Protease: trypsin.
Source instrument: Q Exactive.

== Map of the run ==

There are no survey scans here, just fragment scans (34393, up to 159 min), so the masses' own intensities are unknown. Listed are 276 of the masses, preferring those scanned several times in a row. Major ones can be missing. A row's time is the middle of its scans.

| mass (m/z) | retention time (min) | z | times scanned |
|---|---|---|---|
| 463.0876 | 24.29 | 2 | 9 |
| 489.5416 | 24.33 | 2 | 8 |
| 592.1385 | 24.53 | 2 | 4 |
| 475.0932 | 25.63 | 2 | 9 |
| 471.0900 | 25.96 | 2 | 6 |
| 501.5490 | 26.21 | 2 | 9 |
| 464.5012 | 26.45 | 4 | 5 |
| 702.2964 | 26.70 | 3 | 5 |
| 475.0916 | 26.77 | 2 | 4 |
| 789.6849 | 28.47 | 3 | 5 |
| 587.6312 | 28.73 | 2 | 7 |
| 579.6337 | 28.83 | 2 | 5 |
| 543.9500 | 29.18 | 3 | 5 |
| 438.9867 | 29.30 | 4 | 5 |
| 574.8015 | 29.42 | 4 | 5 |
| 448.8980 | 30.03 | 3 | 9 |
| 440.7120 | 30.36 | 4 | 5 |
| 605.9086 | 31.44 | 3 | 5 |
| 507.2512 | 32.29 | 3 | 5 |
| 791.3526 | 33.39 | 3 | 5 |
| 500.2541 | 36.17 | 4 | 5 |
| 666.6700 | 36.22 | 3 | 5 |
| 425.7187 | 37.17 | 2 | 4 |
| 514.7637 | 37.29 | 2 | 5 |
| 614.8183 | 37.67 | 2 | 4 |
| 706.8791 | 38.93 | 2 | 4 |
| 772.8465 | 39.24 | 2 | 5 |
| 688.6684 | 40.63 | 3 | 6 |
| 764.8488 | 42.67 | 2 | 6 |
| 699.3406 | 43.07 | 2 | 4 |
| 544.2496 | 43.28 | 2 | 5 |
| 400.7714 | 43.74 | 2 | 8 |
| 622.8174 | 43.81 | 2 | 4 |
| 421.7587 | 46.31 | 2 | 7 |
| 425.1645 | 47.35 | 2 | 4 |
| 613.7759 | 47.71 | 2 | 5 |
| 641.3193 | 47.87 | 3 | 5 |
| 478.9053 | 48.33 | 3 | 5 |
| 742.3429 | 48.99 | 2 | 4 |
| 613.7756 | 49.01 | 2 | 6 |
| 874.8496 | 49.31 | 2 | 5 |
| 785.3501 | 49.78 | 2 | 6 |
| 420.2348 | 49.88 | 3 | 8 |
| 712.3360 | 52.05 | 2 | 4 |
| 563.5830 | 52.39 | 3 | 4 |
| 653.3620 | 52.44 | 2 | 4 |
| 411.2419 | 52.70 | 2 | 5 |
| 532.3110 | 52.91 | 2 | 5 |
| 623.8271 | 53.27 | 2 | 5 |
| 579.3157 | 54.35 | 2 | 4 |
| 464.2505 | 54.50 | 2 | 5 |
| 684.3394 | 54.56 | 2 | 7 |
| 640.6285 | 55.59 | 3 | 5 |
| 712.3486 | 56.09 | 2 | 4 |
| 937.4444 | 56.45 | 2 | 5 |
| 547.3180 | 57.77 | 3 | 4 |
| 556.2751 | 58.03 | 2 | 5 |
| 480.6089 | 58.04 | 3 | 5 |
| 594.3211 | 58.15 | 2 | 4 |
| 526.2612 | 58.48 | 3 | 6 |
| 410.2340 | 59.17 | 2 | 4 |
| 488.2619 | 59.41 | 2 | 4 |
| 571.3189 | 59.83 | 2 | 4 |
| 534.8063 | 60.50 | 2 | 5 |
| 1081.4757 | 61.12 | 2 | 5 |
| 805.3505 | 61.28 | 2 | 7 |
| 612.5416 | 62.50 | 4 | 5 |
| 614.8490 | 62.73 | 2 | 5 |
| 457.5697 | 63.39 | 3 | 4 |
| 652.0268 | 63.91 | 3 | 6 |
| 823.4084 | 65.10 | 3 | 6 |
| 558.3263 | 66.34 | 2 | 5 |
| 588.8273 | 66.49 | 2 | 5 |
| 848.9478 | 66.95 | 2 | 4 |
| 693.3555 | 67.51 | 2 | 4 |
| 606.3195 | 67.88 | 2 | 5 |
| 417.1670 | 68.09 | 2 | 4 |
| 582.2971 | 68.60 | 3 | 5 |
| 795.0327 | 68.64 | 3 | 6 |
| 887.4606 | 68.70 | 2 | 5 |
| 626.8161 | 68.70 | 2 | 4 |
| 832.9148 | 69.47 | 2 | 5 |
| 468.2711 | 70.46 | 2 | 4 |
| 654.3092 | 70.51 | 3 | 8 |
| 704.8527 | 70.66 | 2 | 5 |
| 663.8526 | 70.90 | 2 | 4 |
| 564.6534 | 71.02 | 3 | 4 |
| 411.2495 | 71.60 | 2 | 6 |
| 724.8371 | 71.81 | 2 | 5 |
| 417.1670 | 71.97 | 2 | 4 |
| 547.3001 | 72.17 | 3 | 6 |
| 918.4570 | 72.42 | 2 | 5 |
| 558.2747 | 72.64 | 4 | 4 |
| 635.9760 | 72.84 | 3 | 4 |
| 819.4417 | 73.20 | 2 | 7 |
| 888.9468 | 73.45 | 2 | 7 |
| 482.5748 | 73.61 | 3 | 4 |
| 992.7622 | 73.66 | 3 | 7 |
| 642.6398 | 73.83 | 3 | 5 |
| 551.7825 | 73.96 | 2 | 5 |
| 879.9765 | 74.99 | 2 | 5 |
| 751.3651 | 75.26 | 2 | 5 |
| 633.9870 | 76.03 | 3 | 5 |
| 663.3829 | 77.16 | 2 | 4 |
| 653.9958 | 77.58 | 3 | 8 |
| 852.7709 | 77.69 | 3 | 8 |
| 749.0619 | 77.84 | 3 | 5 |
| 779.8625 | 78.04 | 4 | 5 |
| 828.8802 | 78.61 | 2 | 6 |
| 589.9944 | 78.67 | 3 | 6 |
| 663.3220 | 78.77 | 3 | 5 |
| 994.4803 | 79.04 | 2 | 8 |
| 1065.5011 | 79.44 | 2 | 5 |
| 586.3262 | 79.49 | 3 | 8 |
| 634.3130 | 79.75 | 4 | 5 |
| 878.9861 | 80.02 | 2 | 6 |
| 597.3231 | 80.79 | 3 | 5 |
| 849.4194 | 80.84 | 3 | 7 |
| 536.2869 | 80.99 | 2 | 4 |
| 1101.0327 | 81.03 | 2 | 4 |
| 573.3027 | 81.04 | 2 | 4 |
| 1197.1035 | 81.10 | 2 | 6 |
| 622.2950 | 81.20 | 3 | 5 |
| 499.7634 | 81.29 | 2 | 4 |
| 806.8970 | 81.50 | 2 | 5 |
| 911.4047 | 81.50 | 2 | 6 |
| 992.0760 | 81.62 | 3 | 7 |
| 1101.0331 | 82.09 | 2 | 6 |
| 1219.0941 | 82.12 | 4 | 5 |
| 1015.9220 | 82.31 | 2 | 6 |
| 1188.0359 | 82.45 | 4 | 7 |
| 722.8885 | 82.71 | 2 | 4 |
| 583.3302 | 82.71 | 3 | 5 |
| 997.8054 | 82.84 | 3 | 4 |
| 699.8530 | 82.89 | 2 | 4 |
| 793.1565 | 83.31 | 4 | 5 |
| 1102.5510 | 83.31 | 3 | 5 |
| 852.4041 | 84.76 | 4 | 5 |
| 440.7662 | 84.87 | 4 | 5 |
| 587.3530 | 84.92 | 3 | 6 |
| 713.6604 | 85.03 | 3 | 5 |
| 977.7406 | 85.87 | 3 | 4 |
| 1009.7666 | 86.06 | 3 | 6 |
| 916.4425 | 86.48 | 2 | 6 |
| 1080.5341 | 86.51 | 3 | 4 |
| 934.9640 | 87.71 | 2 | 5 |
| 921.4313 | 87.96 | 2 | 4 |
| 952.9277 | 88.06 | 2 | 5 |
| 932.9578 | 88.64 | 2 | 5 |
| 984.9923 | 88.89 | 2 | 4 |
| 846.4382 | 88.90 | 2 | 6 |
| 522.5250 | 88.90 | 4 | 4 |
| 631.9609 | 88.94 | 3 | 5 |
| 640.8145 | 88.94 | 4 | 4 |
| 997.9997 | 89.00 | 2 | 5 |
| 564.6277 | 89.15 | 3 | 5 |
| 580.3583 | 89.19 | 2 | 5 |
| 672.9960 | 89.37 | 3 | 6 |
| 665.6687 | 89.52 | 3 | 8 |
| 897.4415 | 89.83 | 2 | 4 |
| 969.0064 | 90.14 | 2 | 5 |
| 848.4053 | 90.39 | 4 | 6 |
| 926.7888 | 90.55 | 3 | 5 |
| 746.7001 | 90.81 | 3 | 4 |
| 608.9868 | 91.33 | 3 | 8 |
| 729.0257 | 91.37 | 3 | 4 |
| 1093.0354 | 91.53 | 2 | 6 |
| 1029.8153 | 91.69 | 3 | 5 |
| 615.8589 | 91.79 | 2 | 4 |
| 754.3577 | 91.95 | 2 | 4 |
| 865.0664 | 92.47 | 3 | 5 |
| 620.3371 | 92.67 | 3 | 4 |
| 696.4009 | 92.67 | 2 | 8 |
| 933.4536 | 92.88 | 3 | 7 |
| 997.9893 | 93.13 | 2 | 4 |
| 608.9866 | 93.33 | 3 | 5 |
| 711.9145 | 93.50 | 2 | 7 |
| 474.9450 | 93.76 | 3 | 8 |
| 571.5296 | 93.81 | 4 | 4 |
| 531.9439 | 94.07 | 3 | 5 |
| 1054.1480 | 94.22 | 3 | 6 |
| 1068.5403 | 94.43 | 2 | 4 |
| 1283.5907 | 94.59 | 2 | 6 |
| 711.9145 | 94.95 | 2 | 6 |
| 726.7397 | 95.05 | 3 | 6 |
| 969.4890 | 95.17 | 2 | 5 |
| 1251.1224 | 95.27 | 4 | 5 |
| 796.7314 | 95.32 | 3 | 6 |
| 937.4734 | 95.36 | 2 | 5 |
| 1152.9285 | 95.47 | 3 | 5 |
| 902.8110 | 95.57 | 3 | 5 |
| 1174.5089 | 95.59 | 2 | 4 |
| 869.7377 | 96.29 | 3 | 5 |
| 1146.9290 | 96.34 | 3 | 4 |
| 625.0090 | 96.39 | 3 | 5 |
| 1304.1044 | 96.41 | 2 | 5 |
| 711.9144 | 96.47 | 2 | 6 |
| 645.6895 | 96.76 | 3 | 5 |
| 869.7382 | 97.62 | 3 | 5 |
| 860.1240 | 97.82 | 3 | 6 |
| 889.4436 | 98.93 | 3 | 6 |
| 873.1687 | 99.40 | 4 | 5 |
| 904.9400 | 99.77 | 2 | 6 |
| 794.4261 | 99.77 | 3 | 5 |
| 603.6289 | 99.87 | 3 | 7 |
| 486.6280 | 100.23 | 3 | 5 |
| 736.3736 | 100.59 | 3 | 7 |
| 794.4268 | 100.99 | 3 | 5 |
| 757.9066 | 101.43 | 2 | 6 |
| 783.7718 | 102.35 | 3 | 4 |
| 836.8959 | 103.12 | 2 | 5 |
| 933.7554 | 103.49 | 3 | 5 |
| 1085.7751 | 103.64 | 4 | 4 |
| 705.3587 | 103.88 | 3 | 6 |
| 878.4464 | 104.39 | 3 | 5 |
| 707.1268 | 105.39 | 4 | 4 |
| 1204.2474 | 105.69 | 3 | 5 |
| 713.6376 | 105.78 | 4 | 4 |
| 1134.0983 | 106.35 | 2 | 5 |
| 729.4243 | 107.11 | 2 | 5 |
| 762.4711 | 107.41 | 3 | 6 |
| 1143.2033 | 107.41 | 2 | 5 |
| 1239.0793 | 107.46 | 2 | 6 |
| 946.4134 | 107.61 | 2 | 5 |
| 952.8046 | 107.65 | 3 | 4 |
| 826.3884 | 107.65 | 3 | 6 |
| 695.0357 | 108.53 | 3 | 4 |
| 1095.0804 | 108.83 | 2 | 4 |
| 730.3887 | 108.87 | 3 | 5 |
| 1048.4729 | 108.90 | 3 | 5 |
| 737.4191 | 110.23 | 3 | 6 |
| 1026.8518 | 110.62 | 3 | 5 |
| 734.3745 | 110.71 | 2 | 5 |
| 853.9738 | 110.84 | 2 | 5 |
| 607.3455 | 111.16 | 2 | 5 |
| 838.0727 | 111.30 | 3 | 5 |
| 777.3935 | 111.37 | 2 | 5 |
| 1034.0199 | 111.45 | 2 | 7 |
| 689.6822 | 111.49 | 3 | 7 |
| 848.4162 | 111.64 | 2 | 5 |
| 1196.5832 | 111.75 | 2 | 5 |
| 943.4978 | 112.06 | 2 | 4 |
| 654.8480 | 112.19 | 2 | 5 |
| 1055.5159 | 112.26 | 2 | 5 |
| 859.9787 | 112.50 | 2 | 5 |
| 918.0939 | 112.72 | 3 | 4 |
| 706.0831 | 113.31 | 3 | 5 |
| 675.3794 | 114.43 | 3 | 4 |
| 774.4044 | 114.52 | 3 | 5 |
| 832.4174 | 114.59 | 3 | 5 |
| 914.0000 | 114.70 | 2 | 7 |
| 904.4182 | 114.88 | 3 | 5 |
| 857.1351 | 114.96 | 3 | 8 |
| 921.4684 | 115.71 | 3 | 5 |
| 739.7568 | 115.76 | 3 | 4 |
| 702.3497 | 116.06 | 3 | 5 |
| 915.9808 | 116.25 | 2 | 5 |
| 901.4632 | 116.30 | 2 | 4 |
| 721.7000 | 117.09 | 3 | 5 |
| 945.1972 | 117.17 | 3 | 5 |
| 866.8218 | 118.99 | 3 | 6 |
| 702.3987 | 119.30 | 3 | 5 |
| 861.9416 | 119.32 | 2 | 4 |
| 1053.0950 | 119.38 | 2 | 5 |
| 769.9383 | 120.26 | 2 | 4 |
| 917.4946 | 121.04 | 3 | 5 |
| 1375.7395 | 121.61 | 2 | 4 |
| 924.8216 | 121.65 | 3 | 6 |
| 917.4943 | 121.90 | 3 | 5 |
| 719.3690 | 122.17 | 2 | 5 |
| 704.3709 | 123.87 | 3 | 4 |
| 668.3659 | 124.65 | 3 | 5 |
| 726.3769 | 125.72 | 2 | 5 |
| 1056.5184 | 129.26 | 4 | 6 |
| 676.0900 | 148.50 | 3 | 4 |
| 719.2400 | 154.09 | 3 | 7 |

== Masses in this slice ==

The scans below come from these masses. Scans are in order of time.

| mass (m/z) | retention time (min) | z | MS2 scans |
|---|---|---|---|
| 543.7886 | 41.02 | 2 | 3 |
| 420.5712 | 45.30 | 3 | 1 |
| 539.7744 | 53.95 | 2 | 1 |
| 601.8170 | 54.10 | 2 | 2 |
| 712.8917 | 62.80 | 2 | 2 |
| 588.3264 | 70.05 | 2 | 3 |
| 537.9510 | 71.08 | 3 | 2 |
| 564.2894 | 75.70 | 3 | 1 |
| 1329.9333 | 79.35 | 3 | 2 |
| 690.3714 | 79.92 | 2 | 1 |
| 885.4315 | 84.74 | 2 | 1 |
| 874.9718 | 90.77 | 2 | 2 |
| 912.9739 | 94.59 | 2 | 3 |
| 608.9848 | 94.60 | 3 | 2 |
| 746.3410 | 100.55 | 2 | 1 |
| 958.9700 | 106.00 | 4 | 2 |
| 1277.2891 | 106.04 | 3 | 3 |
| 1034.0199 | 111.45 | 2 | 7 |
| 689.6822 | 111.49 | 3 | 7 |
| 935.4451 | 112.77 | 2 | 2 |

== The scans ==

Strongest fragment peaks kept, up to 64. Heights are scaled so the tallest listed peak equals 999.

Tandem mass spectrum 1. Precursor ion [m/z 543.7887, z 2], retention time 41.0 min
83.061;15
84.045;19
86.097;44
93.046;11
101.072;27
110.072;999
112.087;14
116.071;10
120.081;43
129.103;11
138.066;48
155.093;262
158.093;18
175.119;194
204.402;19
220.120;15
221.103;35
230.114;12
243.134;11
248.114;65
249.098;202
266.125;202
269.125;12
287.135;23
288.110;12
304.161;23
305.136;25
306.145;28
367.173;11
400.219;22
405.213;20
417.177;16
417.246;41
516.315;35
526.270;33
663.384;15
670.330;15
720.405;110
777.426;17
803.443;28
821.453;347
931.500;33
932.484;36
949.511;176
Proposed peptide: HQTGFVIER, high, 99%
Peak assignments:
110.072  imm. H
821.453  y7+
266.125  b2+
249.098  b2-NH3+
175.119  y1+
949.511  y8+
720.405  y6+
248.114  b2-H2O+
86.097  imm. L/I
120.081  imm. F
417.246  y3+
932.484  y8-NH3+
516.315  y4+
931.500  y8-H2O+
803.443  y7-H2O+
306.145  internal TGF
101.072  imm. Q
304.161  y2+
287.135  y2-NH3+
400.219  y3-NH3+
405.213  internal TGFV
84.045  imm. E-H2O
158.093  y1-NH3+
670.330  b6+
663.384  y5+
112.087  imm. R-NH3
230.114  internal QT
367.173  b3+
243.134  internal IE

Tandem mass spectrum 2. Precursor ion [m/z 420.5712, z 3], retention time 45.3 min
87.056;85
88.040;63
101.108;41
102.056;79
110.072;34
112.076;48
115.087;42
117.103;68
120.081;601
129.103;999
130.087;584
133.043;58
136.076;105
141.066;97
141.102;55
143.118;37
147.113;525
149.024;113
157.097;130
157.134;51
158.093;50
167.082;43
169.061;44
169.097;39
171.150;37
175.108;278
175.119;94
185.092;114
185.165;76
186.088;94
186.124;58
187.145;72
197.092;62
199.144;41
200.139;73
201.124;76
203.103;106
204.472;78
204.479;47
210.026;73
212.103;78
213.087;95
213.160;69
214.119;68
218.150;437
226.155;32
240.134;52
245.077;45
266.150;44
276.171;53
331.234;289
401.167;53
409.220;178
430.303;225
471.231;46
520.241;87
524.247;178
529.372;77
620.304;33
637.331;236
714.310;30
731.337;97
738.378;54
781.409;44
Proposed peptide: FKDEPNVVIAK, high, 99%
Peak assignments:
129.103  y1-H2O+
120.081  imm. F
130.087  y1-NH3+
147.113  y1+
218.150  y2+
331.234  y3+
430.303  y4+
731.337  b6+
520.241  b4+
87.056  imm. N
102.056  imm. E
529.372  y5+
201.124  y2-NH3+
200.139  y2-H2O+
88.040  imm. D
276.171  b2+
101.108  imm. K
714.310  b6-NH3+

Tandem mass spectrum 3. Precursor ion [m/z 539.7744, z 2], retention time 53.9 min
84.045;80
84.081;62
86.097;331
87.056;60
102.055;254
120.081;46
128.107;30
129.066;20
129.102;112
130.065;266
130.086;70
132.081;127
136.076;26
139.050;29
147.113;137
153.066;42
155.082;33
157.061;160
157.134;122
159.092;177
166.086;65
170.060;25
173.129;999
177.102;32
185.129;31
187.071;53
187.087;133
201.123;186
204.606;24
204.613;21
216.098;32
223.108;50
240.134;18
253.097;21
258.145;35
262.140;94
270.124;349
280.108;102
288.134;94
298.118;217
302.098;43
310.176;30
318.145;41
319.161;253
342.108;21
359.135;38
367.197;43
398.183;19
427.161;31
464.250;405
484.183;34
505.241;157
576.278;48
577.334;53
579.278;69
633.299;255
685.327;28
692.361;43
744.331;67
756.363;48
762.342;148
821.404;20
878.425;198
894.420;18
Proposed peptide: SLGEDIPGYK, high, 99%
Peak assignments:
173.129  a2+
464.250  y4+
86.097  imm. L/I
102.055  imm. E
878.425  y8+
201.123  b2+
147.113  y1+
129.102  y1-H2O+
84.045  imm. E-H2O
130.086  y1-NH3+
84.081  imm. K-NH3
577.334  y5+
302.098  internal GED
367.197  y3+
692.361  y6+
318.145  internal PGY
258.145  b3+
310.176  y2+
136.076  imm. Y
821.404  y7+
240.134  b3-H2O+
Likely co-fragmented peptide: EWEGAWGDK [z=2] - y2+ 262.140, y3+ 319.161, y4+ 505.241, y5+ 576.278, y6+ 633.299, y7+ 762.342

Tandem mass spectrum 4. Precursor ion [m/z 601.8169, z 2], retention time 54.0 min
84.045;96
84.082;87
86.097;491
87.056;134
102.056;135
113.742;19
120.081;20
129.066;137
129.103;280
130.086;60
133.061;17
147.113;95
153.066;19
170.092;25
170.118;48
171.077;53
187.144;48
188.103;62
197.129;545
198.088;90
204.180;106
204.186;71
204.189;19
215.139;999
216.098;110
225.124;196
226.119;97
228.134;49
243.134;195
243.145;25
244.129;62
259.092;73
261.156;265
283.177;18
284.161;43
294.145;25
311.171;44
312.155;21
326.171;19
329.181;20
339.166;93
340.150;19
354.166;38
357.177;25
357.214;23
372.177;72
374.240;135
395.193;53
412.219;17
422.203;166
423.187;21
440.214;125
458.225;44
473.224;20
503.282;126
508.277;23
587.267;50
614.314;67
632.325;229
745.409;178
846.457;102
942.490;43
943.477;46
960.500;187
Proposed peptide: LETEVQELGGK, fairly high, 95%
Peak assignments:
215.139  a2+
86.097  imm. L/I
129.103  y1-H2O+
261.156  y3+
225.124  b2-H2O+
243.134  b2+
960.500  y9+
102.056  imm. E
374.240  y4+
503.282  y5+
84.045  imm. E-H2O
147.113  y1+
339.166  internal EVQ-H2O
84.082  imm. K-NH3
614.314  y6-NH3+
244.129  y3-NH3+
130.086  y1-NH3+
228.134  internal VQ
943.477  y9-NH3+
458.225  internal TEVQ
357.177  internal EVQ
243.145  y3-H2O+
357.214  y4-NH3+
473.224  b4+
326.171  b3-H2O+

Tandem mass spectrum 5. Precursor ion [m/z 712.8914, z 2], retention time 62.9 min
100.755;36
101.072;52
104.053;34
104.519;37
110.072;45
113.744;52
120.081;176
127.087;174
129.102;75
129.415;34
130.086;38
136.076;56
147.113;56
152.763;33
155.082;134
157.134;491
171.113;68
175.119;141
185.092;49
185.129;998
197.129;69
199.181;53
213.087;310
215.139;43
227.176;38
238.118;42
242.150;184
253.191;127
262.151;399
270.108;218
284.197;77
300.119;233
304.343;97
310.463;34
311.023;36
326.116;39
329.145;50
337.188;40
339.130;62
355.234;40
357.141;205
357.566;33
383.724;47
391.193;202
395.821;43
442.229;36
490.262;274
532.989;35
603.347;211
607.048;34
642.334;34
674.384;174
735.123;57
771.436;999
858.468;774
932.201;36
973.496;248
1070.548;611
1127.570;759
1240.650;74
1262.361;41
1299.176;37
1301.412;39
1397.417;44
Proposed peptide: LALGPDSPAIVESR, high, 99%
Peak assignments:
771.436  y7+
185.129  b2+
858.468  y8+
1127.570  y11+
1070.548  y10+
157.134  a2+
262.151  y2+
213.087  internal PD
490.262  y4+
973.496  y9+
300.119  internal PDS
270.108  internal GPD
603.347  y5+
357.141  internal GPDS
391.193  y3+
242.150  internal ALG
674.384  y6+
127.087  internal GP-CO
175.119  y1+
155.082  internal GP
284.197  internal AIV
1240.650  y12+
171.113  internal LG
185.092  internal SP
355.234  b4+

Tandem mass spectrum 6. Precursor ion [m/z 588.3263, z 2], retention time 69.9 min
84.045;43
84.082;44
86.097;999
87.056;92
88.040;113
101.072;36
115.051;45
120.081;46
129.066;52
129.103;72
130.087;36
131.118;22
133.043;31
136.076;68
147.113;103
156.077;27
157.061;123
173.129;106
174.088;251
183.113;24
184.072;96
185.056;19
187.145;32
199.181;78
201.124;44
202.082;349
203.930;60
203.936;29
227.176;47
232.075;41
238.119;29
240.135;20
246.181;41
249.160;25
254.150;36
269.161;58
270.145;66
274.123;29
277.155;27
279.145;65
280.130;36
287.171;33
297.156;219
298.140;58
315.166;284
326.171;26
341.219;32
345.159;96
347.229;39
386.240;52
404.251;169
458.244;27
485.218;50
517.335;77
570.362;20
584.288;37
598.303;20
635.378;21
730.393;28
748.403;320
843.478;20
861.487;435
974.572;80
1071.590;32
Proposed peptide: NSILC[Carbamidomethyl]AIGTVK, high, 99%
Peak assignments:
86.097  imm. L/I
861.487  y8+
202.082  b2+
748.403  y7+
315.166  b3+
174.088  a2+
297.156  b3-H2O+
404.251  y4+
173.129  internal SI-CO
147.113  y1+
184.072  b2-H2O+
345.159  internal LC[Carbamidomethyl]A
87.056  a1+
974.572  y9+
199.181  internal IL-CO
517.335  y5+
129.103  y1-H2O+
298.140  b3-NH3+
386.240  y4-H2O+
227.176  internal IL
201.124  internal SI
84.082  imm. K-NH3
246.181  y2+
232.075  internal C[Carbamidomethyl]A
347.229  y3+
130.087  y1-NH3+
287.171  a3+
133.043  imm. C(cam)
274.123  internal LC[Carbamidomethyl]
730.393  y7-H2O+
458.244  internal ILC[Carbamidomethyl]A
183.113  internal SI-H2O
843.478  y8-H2O+
570.362  y6-H2O+
185.056  b2-NH3+

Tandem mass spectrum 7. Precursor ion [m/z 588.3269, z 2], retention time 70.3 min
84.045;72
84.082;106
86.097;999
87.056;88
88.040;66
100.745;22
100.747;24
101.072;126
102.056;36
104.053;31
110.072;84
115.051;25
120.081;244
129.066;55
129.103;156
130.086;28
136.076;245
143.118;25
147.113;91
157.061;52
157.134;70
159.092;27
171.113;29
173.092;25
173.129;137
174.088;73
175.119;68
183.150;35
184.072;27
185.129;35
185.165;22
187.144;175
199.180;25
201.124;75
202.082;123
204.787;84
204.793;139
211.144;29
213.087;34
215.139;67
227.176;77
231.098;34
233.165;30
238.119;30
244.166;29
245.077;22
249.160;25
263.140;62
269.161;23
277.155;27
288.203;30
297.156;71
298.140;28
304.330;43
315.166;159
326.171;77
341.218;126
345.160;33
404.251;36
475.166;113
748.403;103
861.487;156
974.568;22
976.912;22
The same precursor as scan 6 and at about the same time. Recurring here: that scan's b2+, b3+, y1+, y4+, y7+, y8+ and y9+.
Proposed peptide: NSILC[Carbamidomethyl]AIGTVK, high, 99%
Peak assignments:
86.097  imm. L/I
315.166  b3+
129.103  y1-H2O+
861.487  y8+
202.082  b2+
84.082  imm. K-NH3
748.403  y7+
147.113  y1+
87.056  a1+
174.088  a2+
297.156  b3-H2O+
404.251  y4+
345.160  internal LC[Carbamidomethyl]A
298.140  b3-NH3+
130.086  y1-NH3+
184.072  b2-H2O+
974.568  y9+

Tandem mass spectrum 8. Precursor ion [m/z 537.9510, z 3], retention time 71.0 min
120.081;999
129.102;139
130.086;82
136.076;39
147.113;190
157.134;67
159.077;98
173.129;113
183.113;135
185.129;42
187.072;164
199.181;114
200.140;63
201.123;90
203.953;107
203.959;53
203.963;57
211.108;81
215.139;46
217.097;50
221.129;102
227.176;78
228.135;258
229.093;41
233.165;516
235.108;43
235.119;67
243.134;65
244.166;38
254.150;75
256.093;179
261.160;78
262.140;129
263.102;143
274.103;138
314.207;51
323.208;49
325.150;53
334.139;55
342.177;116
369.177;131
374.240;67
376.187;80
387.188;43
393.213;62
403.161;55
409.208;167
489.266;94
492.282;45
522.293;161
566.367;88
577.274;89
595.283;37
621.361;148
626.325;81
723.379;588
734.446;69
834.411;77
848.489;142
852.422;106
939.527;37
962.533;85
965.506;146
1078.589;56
Proposed peptide: IFDASLLEPHDNLK, high, 99%
Peak assignments:
120.081  imm. F
723.379  y6+
233.165  a2+
228.135  internal NL
147.113  y1+
256.093  internal DAS-H2O
187.072  internal DA
965.506  y8+
263.102  internal FD
129.102  y1-H2O+
274.103  internal DAS
183.113  internal SL-H2O
199.181  internal LL-CO
173.129  internal SL-CO
852.422  y7+
159.077  internal AS
489.266  y4+
201.123  internal SL
577.274  internal PHDNL
130.086  y1-NH3+
626.325  y5+
376.187  b3+
227.176  internal LL
261.160  b2+
834.411  y7-H2O+
374.240  y3+
235.119  internal PH
243.134  internal LE
200.140  internal NL-CO
1078.589  y9+
334.139  internal FDA
314.207  internal SLL
215.139  internal LE-CO
235.108  internal FD-CO
387.188  internal DASL

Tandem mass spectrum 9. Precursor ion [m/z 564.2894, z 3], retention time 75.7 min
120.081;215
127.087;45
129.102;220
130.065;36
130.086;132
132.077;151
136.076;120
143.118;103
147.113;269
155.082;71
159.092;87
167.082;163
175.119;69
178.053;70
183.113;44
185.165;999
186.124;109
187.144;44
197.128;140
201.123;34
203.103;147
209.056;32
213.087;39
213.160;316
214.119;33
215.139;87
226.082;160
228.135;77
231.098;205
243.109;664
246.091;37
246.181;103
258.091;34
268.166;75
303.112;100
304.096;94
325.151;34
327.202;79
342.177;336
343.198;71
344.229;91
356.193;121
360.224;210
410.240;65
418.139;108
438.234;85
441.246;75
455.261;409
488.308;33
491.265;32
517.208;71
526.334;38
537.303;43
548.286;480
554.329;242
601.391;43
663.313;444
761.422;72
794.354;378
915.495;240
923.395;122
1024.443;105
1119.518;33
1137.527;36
Proposed peptide: VINQVLTEMDGMNVK, high, 99%
Peak assignments:
185.165  a2+
243.109  internal NQ
548.286  y5+
663.313  y6+
455.261  b4+
794.354  y7+
342.177  internal NQV
213.160  b2+
147.113  y1+
554.329  b5+
129.102  y1-H2O+
360.224  y3+
231.098  internal TE
203.103  internal TE-CO
197.128  internal LT-H2O
130.086  y1-NH3+
923.395  y8+
356.193  internal INQ
186.124  internal NV-CO
418.139  internal DGMN
1024.443  y9+
246.181  y2+
303.112  internal GMN
304.096  internal MDG
215.139  internal LT
438.234  b4-NH3+
327.202  b3+
228.135  internal IN
343.198  y3-NH3+
187.144  internal LT-CO
537.303  b5-NH3+
213.087  internal TE-H2O
526.334  a5+
246.091  internal MN
1137.527  y10+
214.119  internal NV
1119.518  y10-H2O+
491.265  y4+
Likely co-fragmented peptide: VLGPC[Carbamidomethyl]IDILK [z=2] - y4+ 488.308, y5+ 601.391, y6+ 761.422, y8+ 915.495

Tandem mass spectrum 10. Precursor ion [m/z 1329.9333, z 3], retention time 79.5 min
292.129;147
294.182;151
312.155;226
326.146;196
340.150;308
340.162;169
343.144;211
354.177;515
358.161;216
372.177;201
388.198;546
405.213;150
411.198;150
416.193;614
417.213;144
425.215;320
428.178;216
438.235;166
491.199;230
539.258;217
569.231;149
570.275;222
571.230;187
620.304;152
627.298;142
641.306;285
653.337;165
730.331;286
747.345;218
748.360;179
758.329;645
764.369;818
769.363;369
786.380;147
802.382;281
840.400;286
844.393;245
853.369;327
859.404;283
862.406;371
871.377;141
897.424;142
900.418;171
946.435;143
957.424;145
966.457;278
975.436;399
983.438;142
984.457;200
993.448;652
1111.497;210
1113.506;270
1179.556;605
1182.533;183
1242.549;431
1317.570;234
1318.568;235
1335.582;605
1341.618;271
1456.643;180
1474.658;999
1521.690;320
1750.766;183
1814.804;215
Proposed peptide: unidentified

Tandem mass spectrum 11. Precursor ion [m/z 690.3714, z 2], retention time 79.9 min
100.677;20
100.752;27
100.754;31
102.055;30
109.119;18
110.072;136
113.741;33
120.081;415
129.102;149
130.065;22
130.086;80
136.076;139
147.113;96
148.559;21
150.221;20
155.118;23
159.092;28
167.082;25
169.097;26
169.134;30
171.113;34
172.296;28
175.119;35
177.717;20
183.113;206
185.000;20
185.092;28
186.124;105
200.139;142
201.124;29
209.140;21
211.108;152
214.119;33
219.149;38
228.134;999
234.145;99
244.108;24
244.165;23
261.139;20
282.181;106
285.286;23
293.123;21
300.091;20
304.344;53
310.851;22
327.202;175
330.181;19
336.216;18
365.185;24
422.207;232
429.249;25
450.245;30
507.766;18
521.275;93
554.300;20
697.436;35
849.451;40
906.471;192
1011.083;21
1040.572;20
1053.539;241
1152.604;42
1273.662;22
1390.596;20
Proposed peptide: LNVFGTNLVGMSK, high, 99%
Peak assignments:
228.134  b2+
120.081  imm. F
1053.539  y10+
422.207  y4+
906.471  y9+
327.202  b3+
211.108  b2-NH3+
129.102  y1-H2O+
200.139  a2+
186.124  internal NV-CO
234.145  y2+
147.113  y1+
521.275  y5+
130.086  y1-NH3+
1152.604  y11+
849.451  y8+
214.119  internal NV
365.185  y3+

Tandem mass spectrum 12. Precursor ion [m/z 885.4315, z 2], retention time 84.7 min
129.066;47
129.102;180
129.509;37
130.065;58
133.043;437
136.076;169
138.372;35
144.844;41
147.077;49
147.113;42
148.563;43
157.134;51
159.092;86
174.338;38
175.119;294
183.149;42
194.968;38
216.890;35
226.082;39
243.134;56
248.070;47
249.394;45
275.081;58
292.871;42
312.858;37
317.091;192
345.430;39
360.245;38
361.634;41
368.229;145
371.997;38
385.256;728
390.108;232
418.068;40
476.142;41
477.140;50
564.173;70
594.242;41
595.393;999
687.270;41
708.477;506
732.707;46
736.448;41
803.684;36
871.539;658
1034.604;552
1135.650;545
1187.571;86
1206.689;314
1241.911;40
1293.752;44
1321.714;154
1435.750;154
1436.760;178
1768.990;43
Proposed peptide: SSC[Carbamidomethyl]NDATYYLPIPLR, high, 99%
Peak assignments:
595.393  y5+
385.256  y3+
871.539  y7+
1034.604  y8+
1135.650  y9+
708.477  y6+
133.043  imm. C(cam)
1206.689  y10+
175.119  y1+
390.108  internal C[Carbamidomethyl]ND
317.091  b3-H2O+
1436.760  y12+ isotope
136.076  imm. Y
1435.750  y12+
1321.714  y11+
368.229  y3-NH3+
564.173  b5+
275.081  internal C[Carbamidomethyl]N
477.140  internal SC[Carbamidomethyl]ND
147.077  a2+
248.070  internal SC[Carbamidomethyl]

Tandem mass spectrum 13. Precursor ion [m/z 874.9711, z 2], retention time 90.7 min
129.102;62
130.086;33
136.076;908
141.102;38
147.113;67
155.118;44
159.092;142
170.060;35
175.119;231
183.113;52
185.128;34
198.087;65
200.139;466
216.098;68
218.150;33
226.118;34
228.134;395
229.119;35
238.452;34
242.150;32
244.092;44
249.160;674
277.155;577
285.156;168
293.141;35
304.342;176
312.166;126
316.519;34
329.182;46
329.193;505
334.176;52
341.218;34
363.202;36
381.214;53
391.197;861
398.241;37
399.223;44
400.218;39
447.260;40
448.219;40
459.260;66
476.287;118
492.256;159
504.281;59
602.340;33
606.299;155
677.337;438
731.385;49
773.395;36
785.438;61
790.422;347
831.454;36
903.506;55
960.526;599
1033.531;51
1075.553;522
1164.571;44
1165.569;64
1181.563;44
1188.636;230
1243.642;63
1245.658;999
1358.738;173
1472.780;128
Proposed peptide: YLNIGLDGIIANYPGR, high, 99%
Peak assignments:
1245.658  y12+
136.076  imm. Y
391.197  b3+
249.160  a2+
960.526  y9+
277.155  b2+
1075.553  y10+
329.193  y3+
200.139  internal LN-CO
677.337  y6+
228.134  internal LN
790.422  y7+
175.119  y1+
1188.636  y11+
1358.738  y13+
285.156  internal NIG
492.256  y4+
606.299  y5+
1472.780  y14+
312.166  y3-NH3+
476.287  a4+
504.281  b4+
903.506  y8+
399.223  internal IGLD
398.241  internal LNIG
773.395  y7-NH3+
363.202  a3+
229.119  internal LD
341.218  internal LNI
185.128  internal IA

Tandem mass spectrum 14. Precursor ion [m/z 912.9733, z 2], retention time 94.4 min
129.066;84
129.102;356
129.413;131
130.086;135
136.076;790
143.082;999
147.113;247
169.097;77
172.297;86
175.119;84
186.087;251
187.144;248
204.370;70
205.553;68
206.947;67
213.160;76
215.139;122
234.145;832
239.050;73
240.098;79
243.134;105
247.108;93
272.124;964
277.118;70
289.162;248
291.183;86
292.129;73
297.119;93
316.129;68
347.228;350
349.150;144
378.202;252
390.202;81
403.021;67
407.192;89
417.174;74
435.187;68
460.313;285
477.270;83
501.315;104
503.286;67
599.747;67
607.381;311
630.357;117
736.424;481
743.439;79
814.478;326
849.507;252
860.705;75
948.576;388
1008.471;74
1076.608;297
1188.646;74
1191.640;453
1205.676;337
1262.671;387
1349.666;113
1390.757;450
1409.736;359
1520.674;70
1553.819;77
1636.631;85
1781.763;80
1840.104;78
Proposed peptide: AAEYGQQEVIEFLISK, high, 99%
Peak assignments:
143.082  b2+
272.124  b3+
234.145  y2+
136.076  imm. Y
736.424  y6+
1390.757  y12+
948.576  y8+
129.102  y1-H2O+
347.228  y3+
1205.676  y10+
607.381  y5+
460.313  y4+
849.507  y7+
186.087  internal GQ
147.113  y1+
349.150  internal YGQ
130.086  y1-NH3+
215.139  internal IE-CO
243.134  internal IE
407.192  a4+
390.202  internal IEF
1553.819  y13+
213.160  internal VI
1188.646  y10-NH3+
417.174  b4-H2O+
277.118  internal EF
435.187  b4+
503.286  internal IEFL

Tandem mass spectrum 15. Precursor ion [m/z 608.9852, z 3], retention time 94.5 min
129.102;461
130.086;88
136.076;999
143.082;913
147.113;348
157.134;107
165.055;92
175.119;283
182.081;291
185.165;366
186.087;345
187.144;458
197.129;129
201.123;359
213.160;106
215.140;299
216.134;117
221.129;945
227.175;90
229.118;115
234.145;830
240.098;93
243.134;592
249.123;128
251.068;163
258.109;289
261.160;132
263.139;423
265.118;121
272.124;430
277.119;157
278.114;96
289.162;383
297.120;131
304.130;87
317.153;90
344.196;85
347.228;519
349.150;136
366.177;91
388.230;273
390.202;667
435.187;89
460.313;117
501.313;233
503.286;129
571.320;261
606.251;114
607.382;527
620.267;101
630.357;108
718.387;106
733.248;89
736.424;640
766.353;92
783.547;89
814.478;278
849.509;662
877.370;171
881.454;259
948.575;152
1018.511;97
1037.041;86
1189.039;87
The same neutral mass as scan 14, at another charge and at about the same time. The peaks in common include that scan's y1+, y2+, y3+, y4+, y5+, y6+, y7+ and y8+.
Proposed peptide: AAEYGQQEVIEFLISK, high, 99%
Peak assignments:
136.076  imm. Y
143.082  b2+
234.145  y2+
390.202  internal IEF
849.509  y7+
736.424  y6+
607.382  y5+
347.228  y3+
129.102  y1-H2O+
272.124  b3+
147.113  y1+
877.370  b8+
948.575  y8+
349.150  internal YGQ
503.286  internal IEFL
460.313  y4+
216.134  y2-H2O+
620.267  b6+
435.187  b4+
130.086  y1-NH3+

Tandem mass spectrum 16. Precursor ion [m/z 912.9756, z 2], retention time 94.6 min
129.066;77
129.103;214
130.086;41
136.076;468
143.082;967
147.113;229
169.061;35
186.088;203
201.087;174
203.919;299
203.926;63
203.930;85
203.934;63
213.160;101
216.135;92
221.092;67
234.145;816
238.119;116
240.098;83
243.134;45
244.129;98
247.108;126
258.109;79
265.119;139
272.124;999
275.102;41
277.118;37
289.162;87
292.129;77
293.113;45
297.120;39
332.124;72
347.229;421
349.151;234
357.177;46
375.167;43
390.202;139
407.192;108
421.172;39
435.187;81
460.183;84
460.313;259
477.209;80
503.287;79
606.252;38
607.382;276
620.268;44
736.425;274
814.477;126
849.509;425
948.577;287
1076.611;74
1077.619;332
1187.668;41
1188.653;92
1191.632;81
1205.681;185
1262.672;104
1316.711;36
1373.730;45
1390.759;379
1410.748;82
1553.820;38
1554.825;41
Same neutral mass as scan 15, at another charge and at about the same time. Recurring here: that scan's y1+, y2+, y3+, y4+, y5+, y6+, y7+ and y8+.
Proposed peptide: AAEYGQQEVIEFLISK, high, 99%
Peak assignments:
272.124  b3+
143.082  b2+
234.145  y2+
136.076  imm. Y
849.509  y7+
347.229  y3+
1390.759  y12+
1077.619  y9+
948.577  y8+
607.382  y5+
736.425  y6+
460.313  y4+
349.151  internal YGQ
147.113  y1+
129.103  y1-H2O+
186.088  internal GQ
1205.681  y10+
201.087  internal AE
390.202  internal IEF
265.119  internal EY-CO
407.192  a4+
213.160  internal VI
244.129  a3+
1188.653  y10-NH3+
216.135  y2-H2O+
240.098  internal QE-H2O
435.187  b4+
477.209  internal YGQQ
503.287  internal IEFL
258.109  internal QE
221.092  internal YG
357.177  internal QEV
293.113  internal EY
1373.730  y12-NH3+
243.134  internal IE
620.268  b6+
1554.825  y13+ isotope
1187.668  y10-H2O+
130.086  y1-NH3+
275.102  internal EY-H2O
421.172  internal AEYG
1553.820  y13+
277.118  internal EF
1316.711  y11-NH3+

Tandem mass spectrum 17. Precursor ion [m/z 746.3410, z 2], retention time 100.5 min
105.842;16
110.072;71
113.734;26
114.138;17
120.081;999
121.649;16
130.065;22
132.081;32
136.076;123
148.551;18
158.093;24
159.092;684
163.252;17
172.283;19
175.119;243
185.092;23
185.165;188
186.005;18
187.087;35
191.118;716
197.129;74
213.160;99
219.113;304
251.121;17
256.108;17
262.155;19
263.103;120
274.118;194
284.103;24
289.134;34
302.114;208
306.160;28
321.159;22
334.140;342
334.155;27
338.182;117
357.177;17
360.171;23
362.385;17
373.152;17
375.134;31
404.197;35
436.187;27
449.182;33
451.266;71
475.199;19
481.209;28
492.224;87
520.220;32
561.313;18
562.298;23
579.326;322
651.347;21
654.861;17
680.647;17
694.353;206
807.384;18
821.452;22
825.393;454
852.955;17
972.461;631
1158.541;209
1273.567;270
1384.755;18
Proposed peptide: AFDWFMDQLYR, high, 99%
Peak assignments:
120.081  imm. F
191.118  a2+
159.092  imm. W
972.461  y7+
825.393  y6+
334.140  b3+
579.326  y4+
219.113  b2+
1273.567  y9+
175.119  y1+
1158.541  y8+
302.114  internal DW
694.353  y5+
274.118  internal DW-CO
136.076  imm. Y
263.103  internal FD
338.182  y2+
492.224  a4+
451.266  y3+
404.197  y6-H2O++
449.182  internal FDW
520.220  b4+
375.134  internal MDQ
306.160  internal WF-CO
334.155  internal WF
158.093  y1-NH3+
562.298  y4-NH3+
321.159  y2-NH3+
807.384  y6-H2O+
561.313  y4-H2O+
357.177  internal DQL

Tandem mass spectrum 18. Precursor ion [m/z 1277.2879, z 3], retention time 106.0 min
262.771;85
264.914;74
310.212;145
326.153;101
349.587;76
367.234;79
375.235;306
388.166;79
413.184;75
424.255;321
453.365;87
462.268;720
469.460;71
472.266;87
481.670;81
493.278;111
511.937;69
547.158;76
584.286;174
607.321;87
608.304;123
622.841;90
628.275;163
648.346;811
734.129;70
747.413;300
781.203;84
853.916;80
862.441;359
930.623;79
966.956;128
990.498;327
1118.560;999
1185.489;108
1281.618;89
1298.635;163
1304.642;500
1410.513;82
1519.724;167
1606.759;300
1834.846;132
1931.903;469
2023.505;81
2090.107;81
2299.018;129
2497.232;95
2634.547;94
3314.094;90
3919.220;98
Proposed peptide: SNGLGPVLSGNTAFPVINC[Carbamidomethyl]PPMSSQWGAQDVWSSLR, fairly high, 90%
Peak assignments:
1118.560  y10+
648.346  y5+
462.268  y4+
1304.642  y11+
1931.903  y17+
862.441  y7+
990.498  y8+
424.255  internal PVIN
375.235  y3+
747.413  y6+
1606.759  y14+
584.286  internal PVINC[Carbamidomethyl]
1519.724  y13+
1298.635  b14-NH3+
628.275  internal PPMSSQ
310.212  internal PVL
1834.846  y16+
608.304  b7-NH3+
326.153  internal PPM
607.321  b7-H2O+
367.234  internal LGPV
388.166  internal INC[Carbamidomethyl]
413.184  internal PPMS

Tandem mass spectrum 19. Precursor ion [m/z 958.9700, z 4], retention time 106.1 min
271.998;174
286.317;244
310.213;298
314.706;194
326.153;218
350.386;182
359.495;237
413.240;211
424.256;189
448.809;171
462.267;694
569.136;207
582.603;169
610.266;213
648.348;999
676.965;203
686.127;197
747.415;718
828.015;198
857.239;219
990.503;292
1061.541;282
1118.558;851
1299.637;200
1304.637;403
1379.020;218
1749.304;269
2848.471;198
Proposed peptide: SNGLGPVLSGNTAFPVINC[Carbamidomethyl]PPMSSQWGAQDVWSSLR selected as M+3, low, 55%
Peak assignments:
648.348  y5+
1118.558  y10+
747.415  y6+
462.267  y4+
1304.637  y11+
310.213  internal PVL
990.503  y8+
1061.541  y9+
326.153  internal PPM
424.256  internal PVIN

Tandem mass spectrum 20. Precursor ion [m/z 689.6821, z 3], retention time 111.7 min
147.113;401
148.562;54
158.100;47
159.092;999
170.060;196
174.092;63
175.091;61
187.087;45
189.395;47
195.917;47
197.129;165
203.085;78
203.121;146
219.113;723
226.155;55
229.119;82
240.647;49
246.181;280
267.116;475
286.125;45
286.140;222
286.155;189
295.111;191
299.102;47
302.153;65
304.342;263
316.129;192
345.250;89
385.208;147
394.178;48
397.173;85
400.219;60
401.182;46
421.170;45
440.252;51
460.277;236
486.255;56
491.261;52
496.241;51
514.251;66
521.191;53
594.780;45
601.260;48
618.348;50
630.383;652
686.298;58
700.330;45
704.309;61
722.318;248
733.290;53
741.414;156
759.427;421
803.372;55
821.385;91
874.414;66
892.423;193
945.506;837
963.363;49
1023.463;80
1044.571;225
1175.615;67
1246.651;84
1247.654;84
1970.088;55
Proposed peptide: YMSSGPVVAMVWEGLDVVK, high, 99%
Peak assignments:
159.092  imm. W
945.506  y8+
630.383  y6+
267.116  a2+
759.427  y7+
147.113  y1+
246.181  y2+
722.318  b7+
460.277  y4+
1044.571  y9+
286.140  internal GLD
892.423  b9+
316.129  internal WE
295.111  b2+
286.155  internal VW
197.129  internal PV
741.414  y7-H2O+
385.208  internal GLDV
821.385  b8+
345.250  y3+
1247.654  y11+ isotope
1246.651  y11+
229.119  internal LD
1023.463  b10+
203.085  internal AM
1175.615  y10+
874.414  b9-H2O+
302.153  internal VAM
704.309  b7-H2O+
175.091  internal AM-CO
803.372  b8-H2O+

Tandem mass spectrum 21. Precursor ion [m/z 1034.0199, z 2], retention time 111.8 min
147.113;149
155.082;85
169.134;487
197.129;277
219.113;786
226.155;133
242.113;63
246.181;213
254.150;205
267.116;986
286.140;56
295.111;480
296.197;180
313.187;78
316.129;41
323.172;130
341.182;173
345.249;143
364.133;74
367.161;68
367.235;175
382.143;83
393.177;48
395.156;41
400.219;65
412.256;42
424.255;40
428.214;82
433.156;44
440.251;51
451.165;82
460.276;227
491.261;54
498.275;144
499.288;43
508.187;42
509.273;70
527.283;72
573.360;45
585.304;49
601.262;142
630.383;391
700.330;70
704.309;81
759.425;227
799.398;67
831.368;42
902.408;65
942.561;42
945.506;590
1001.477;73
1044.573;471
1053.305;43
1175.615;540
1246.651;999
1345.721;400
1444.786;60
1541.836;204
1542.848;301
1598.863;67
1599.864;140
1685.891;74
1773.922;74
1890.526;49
Same neutral mass as scan 20, in a different charge state and at about the same time. The peaks in common include scan 20's y3+, y4+, y6+, y7+, y8+, y9+, y10+ and y11+.
Proposed peptide: YMSSGPVVAMVWEGLDVVK, high, 99%
Peak assignments:
1246.651  y11+
267.116  a2+
945.506  y8+
1175.615  y10+
169.134  internal PV-CO
295.111  b2+
1044.573  y9+
1345.721  y12+
630.383  y6+
1542.848  y14+ isotope
197.129  internal PV
460.276  y4+
759.425  y7+
246.181  y2+
254.150  internal GPV
1541.836  y14+
296.197  internal PVV
367.235  internal PVVA
341.182  internal SGPV
147.113  y1+
498.275  internal PVVAM
345.249  y3+
155.082  internal GP
382.143  b3+
451.165  b4-H2O+
704.309  b7-H2O+
364.133  b3-H2O+
1685.891  y16+
1598.863  y15+
242.113  internal SGP
1444.786  y13+
286.140  internal GLD
573.360  y5+
508.187  b5-H2O+
316.129  internal WE

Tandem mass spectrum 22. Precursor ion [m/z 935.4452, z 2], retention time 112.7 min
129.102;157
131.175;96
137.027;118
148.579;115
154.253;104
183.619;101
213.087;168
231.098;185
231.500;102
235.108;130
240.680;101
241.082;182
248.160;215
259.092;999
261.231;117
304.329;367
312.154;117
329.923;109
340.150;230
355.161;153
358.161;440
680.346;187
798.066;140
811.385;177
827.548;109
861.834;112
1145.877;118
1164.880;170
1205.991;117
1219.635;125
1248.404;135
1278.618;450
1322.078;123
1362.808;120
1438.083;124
Proposed peptide: EEVFSPEQIMGMLMTK, fairly high, 90%
Peak assignments:
259.092  b2+
1278.618  y11+
358.161  b3+
340.150  b3-H2O+
248.160  y2+
680.346  y6+
231.098  a2+
241.082  b2-H2O+
811.385  y7+
129.102  y1-H2O+
355.161  internal PEQ
235.108  internal FS

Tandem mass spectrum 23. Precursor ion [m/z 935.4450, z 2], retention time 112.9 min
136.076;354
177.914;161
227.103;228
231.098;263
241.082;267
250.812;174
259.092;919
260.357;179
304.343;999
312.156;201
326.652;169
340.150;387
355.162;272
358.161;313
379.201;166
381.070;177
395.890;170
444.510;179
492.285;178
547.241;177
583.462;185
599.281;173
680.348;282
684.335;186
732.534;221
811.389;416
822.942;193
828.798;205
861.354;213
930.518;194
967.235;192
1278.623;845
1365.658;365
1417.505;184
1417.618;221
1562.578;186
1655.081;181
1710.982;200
Same precursor as scan 22 and at about the same time. Recurring here: that scan's b2+, b3+, y6+, y7+ and y11+.
Proposed peptide: EEVFSPEQIMGMLMTK, high, 99%
Peak assignments:
259.092  b2+
1278.623  y11+
811.389  y7+
340.150  b3-H2O+
1365.658  y12+
358.161  b3+
680.348  y6+
355.162  internal PEQ
241.082  b2-H2O+
231.098  a2+
227.103  internal PE
492.285  y4+
379.201  y3+

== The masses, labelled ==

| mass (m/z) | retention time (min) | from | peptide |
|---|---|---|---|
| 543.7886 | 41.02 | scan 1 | HQTGFVIER |
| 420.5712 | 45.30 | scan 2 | FKDEPNVVIAK |
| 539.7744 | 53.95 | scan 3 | SLGEDIPGYK |
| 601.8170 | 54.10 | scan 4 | LETEVQELGGK |
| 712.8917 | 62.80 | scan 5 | LALGPDSPAIVESR |
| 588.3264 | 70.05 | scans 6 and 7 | NSILC[Carbamidomethyl]AIGTVK |
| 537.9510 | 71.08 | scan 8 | IFDASLLEPHDNLK |
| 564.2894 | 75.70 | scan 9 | VINQVLTEMDGMNVK |
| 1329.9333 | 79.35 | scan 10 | unlabelled |
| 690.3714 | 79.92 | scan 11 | LNVFGTNLVGMSK |
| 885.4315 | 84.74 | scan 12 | SSC[Carbamidomethyl]NDATYYLPIPLR |
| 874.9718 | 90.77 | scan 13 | YLNIGLDGIIANYPGR |
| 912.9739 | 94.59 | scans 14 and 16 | AAEYGQQEVIEFLISK |
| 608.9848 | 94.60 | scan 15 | AAEYGQQEVIEFLISK |
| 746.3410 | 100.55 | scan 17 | AFDWFMDQLYR |
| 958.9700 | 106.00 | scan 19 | SNGLGPVLSGNTAFPVINC[Carbamidomethyl]PPMSSQWGAQDVWSSLR selected as M+3 (uncertain) |
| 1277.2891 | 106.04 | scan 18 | SNGLGPVLSGNTAFPVINC[Carbamidomethyl]PPMSSQWGAQDVWSSLR |
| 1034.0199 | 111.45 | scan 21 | YMSSGPVVAMVWEGLDVVK |
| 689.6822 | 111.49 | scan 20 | YMSSGPVVAMVWEGLDVVK |
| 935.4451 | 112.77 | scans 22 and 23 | EEVFSPEQIMGMLMTK |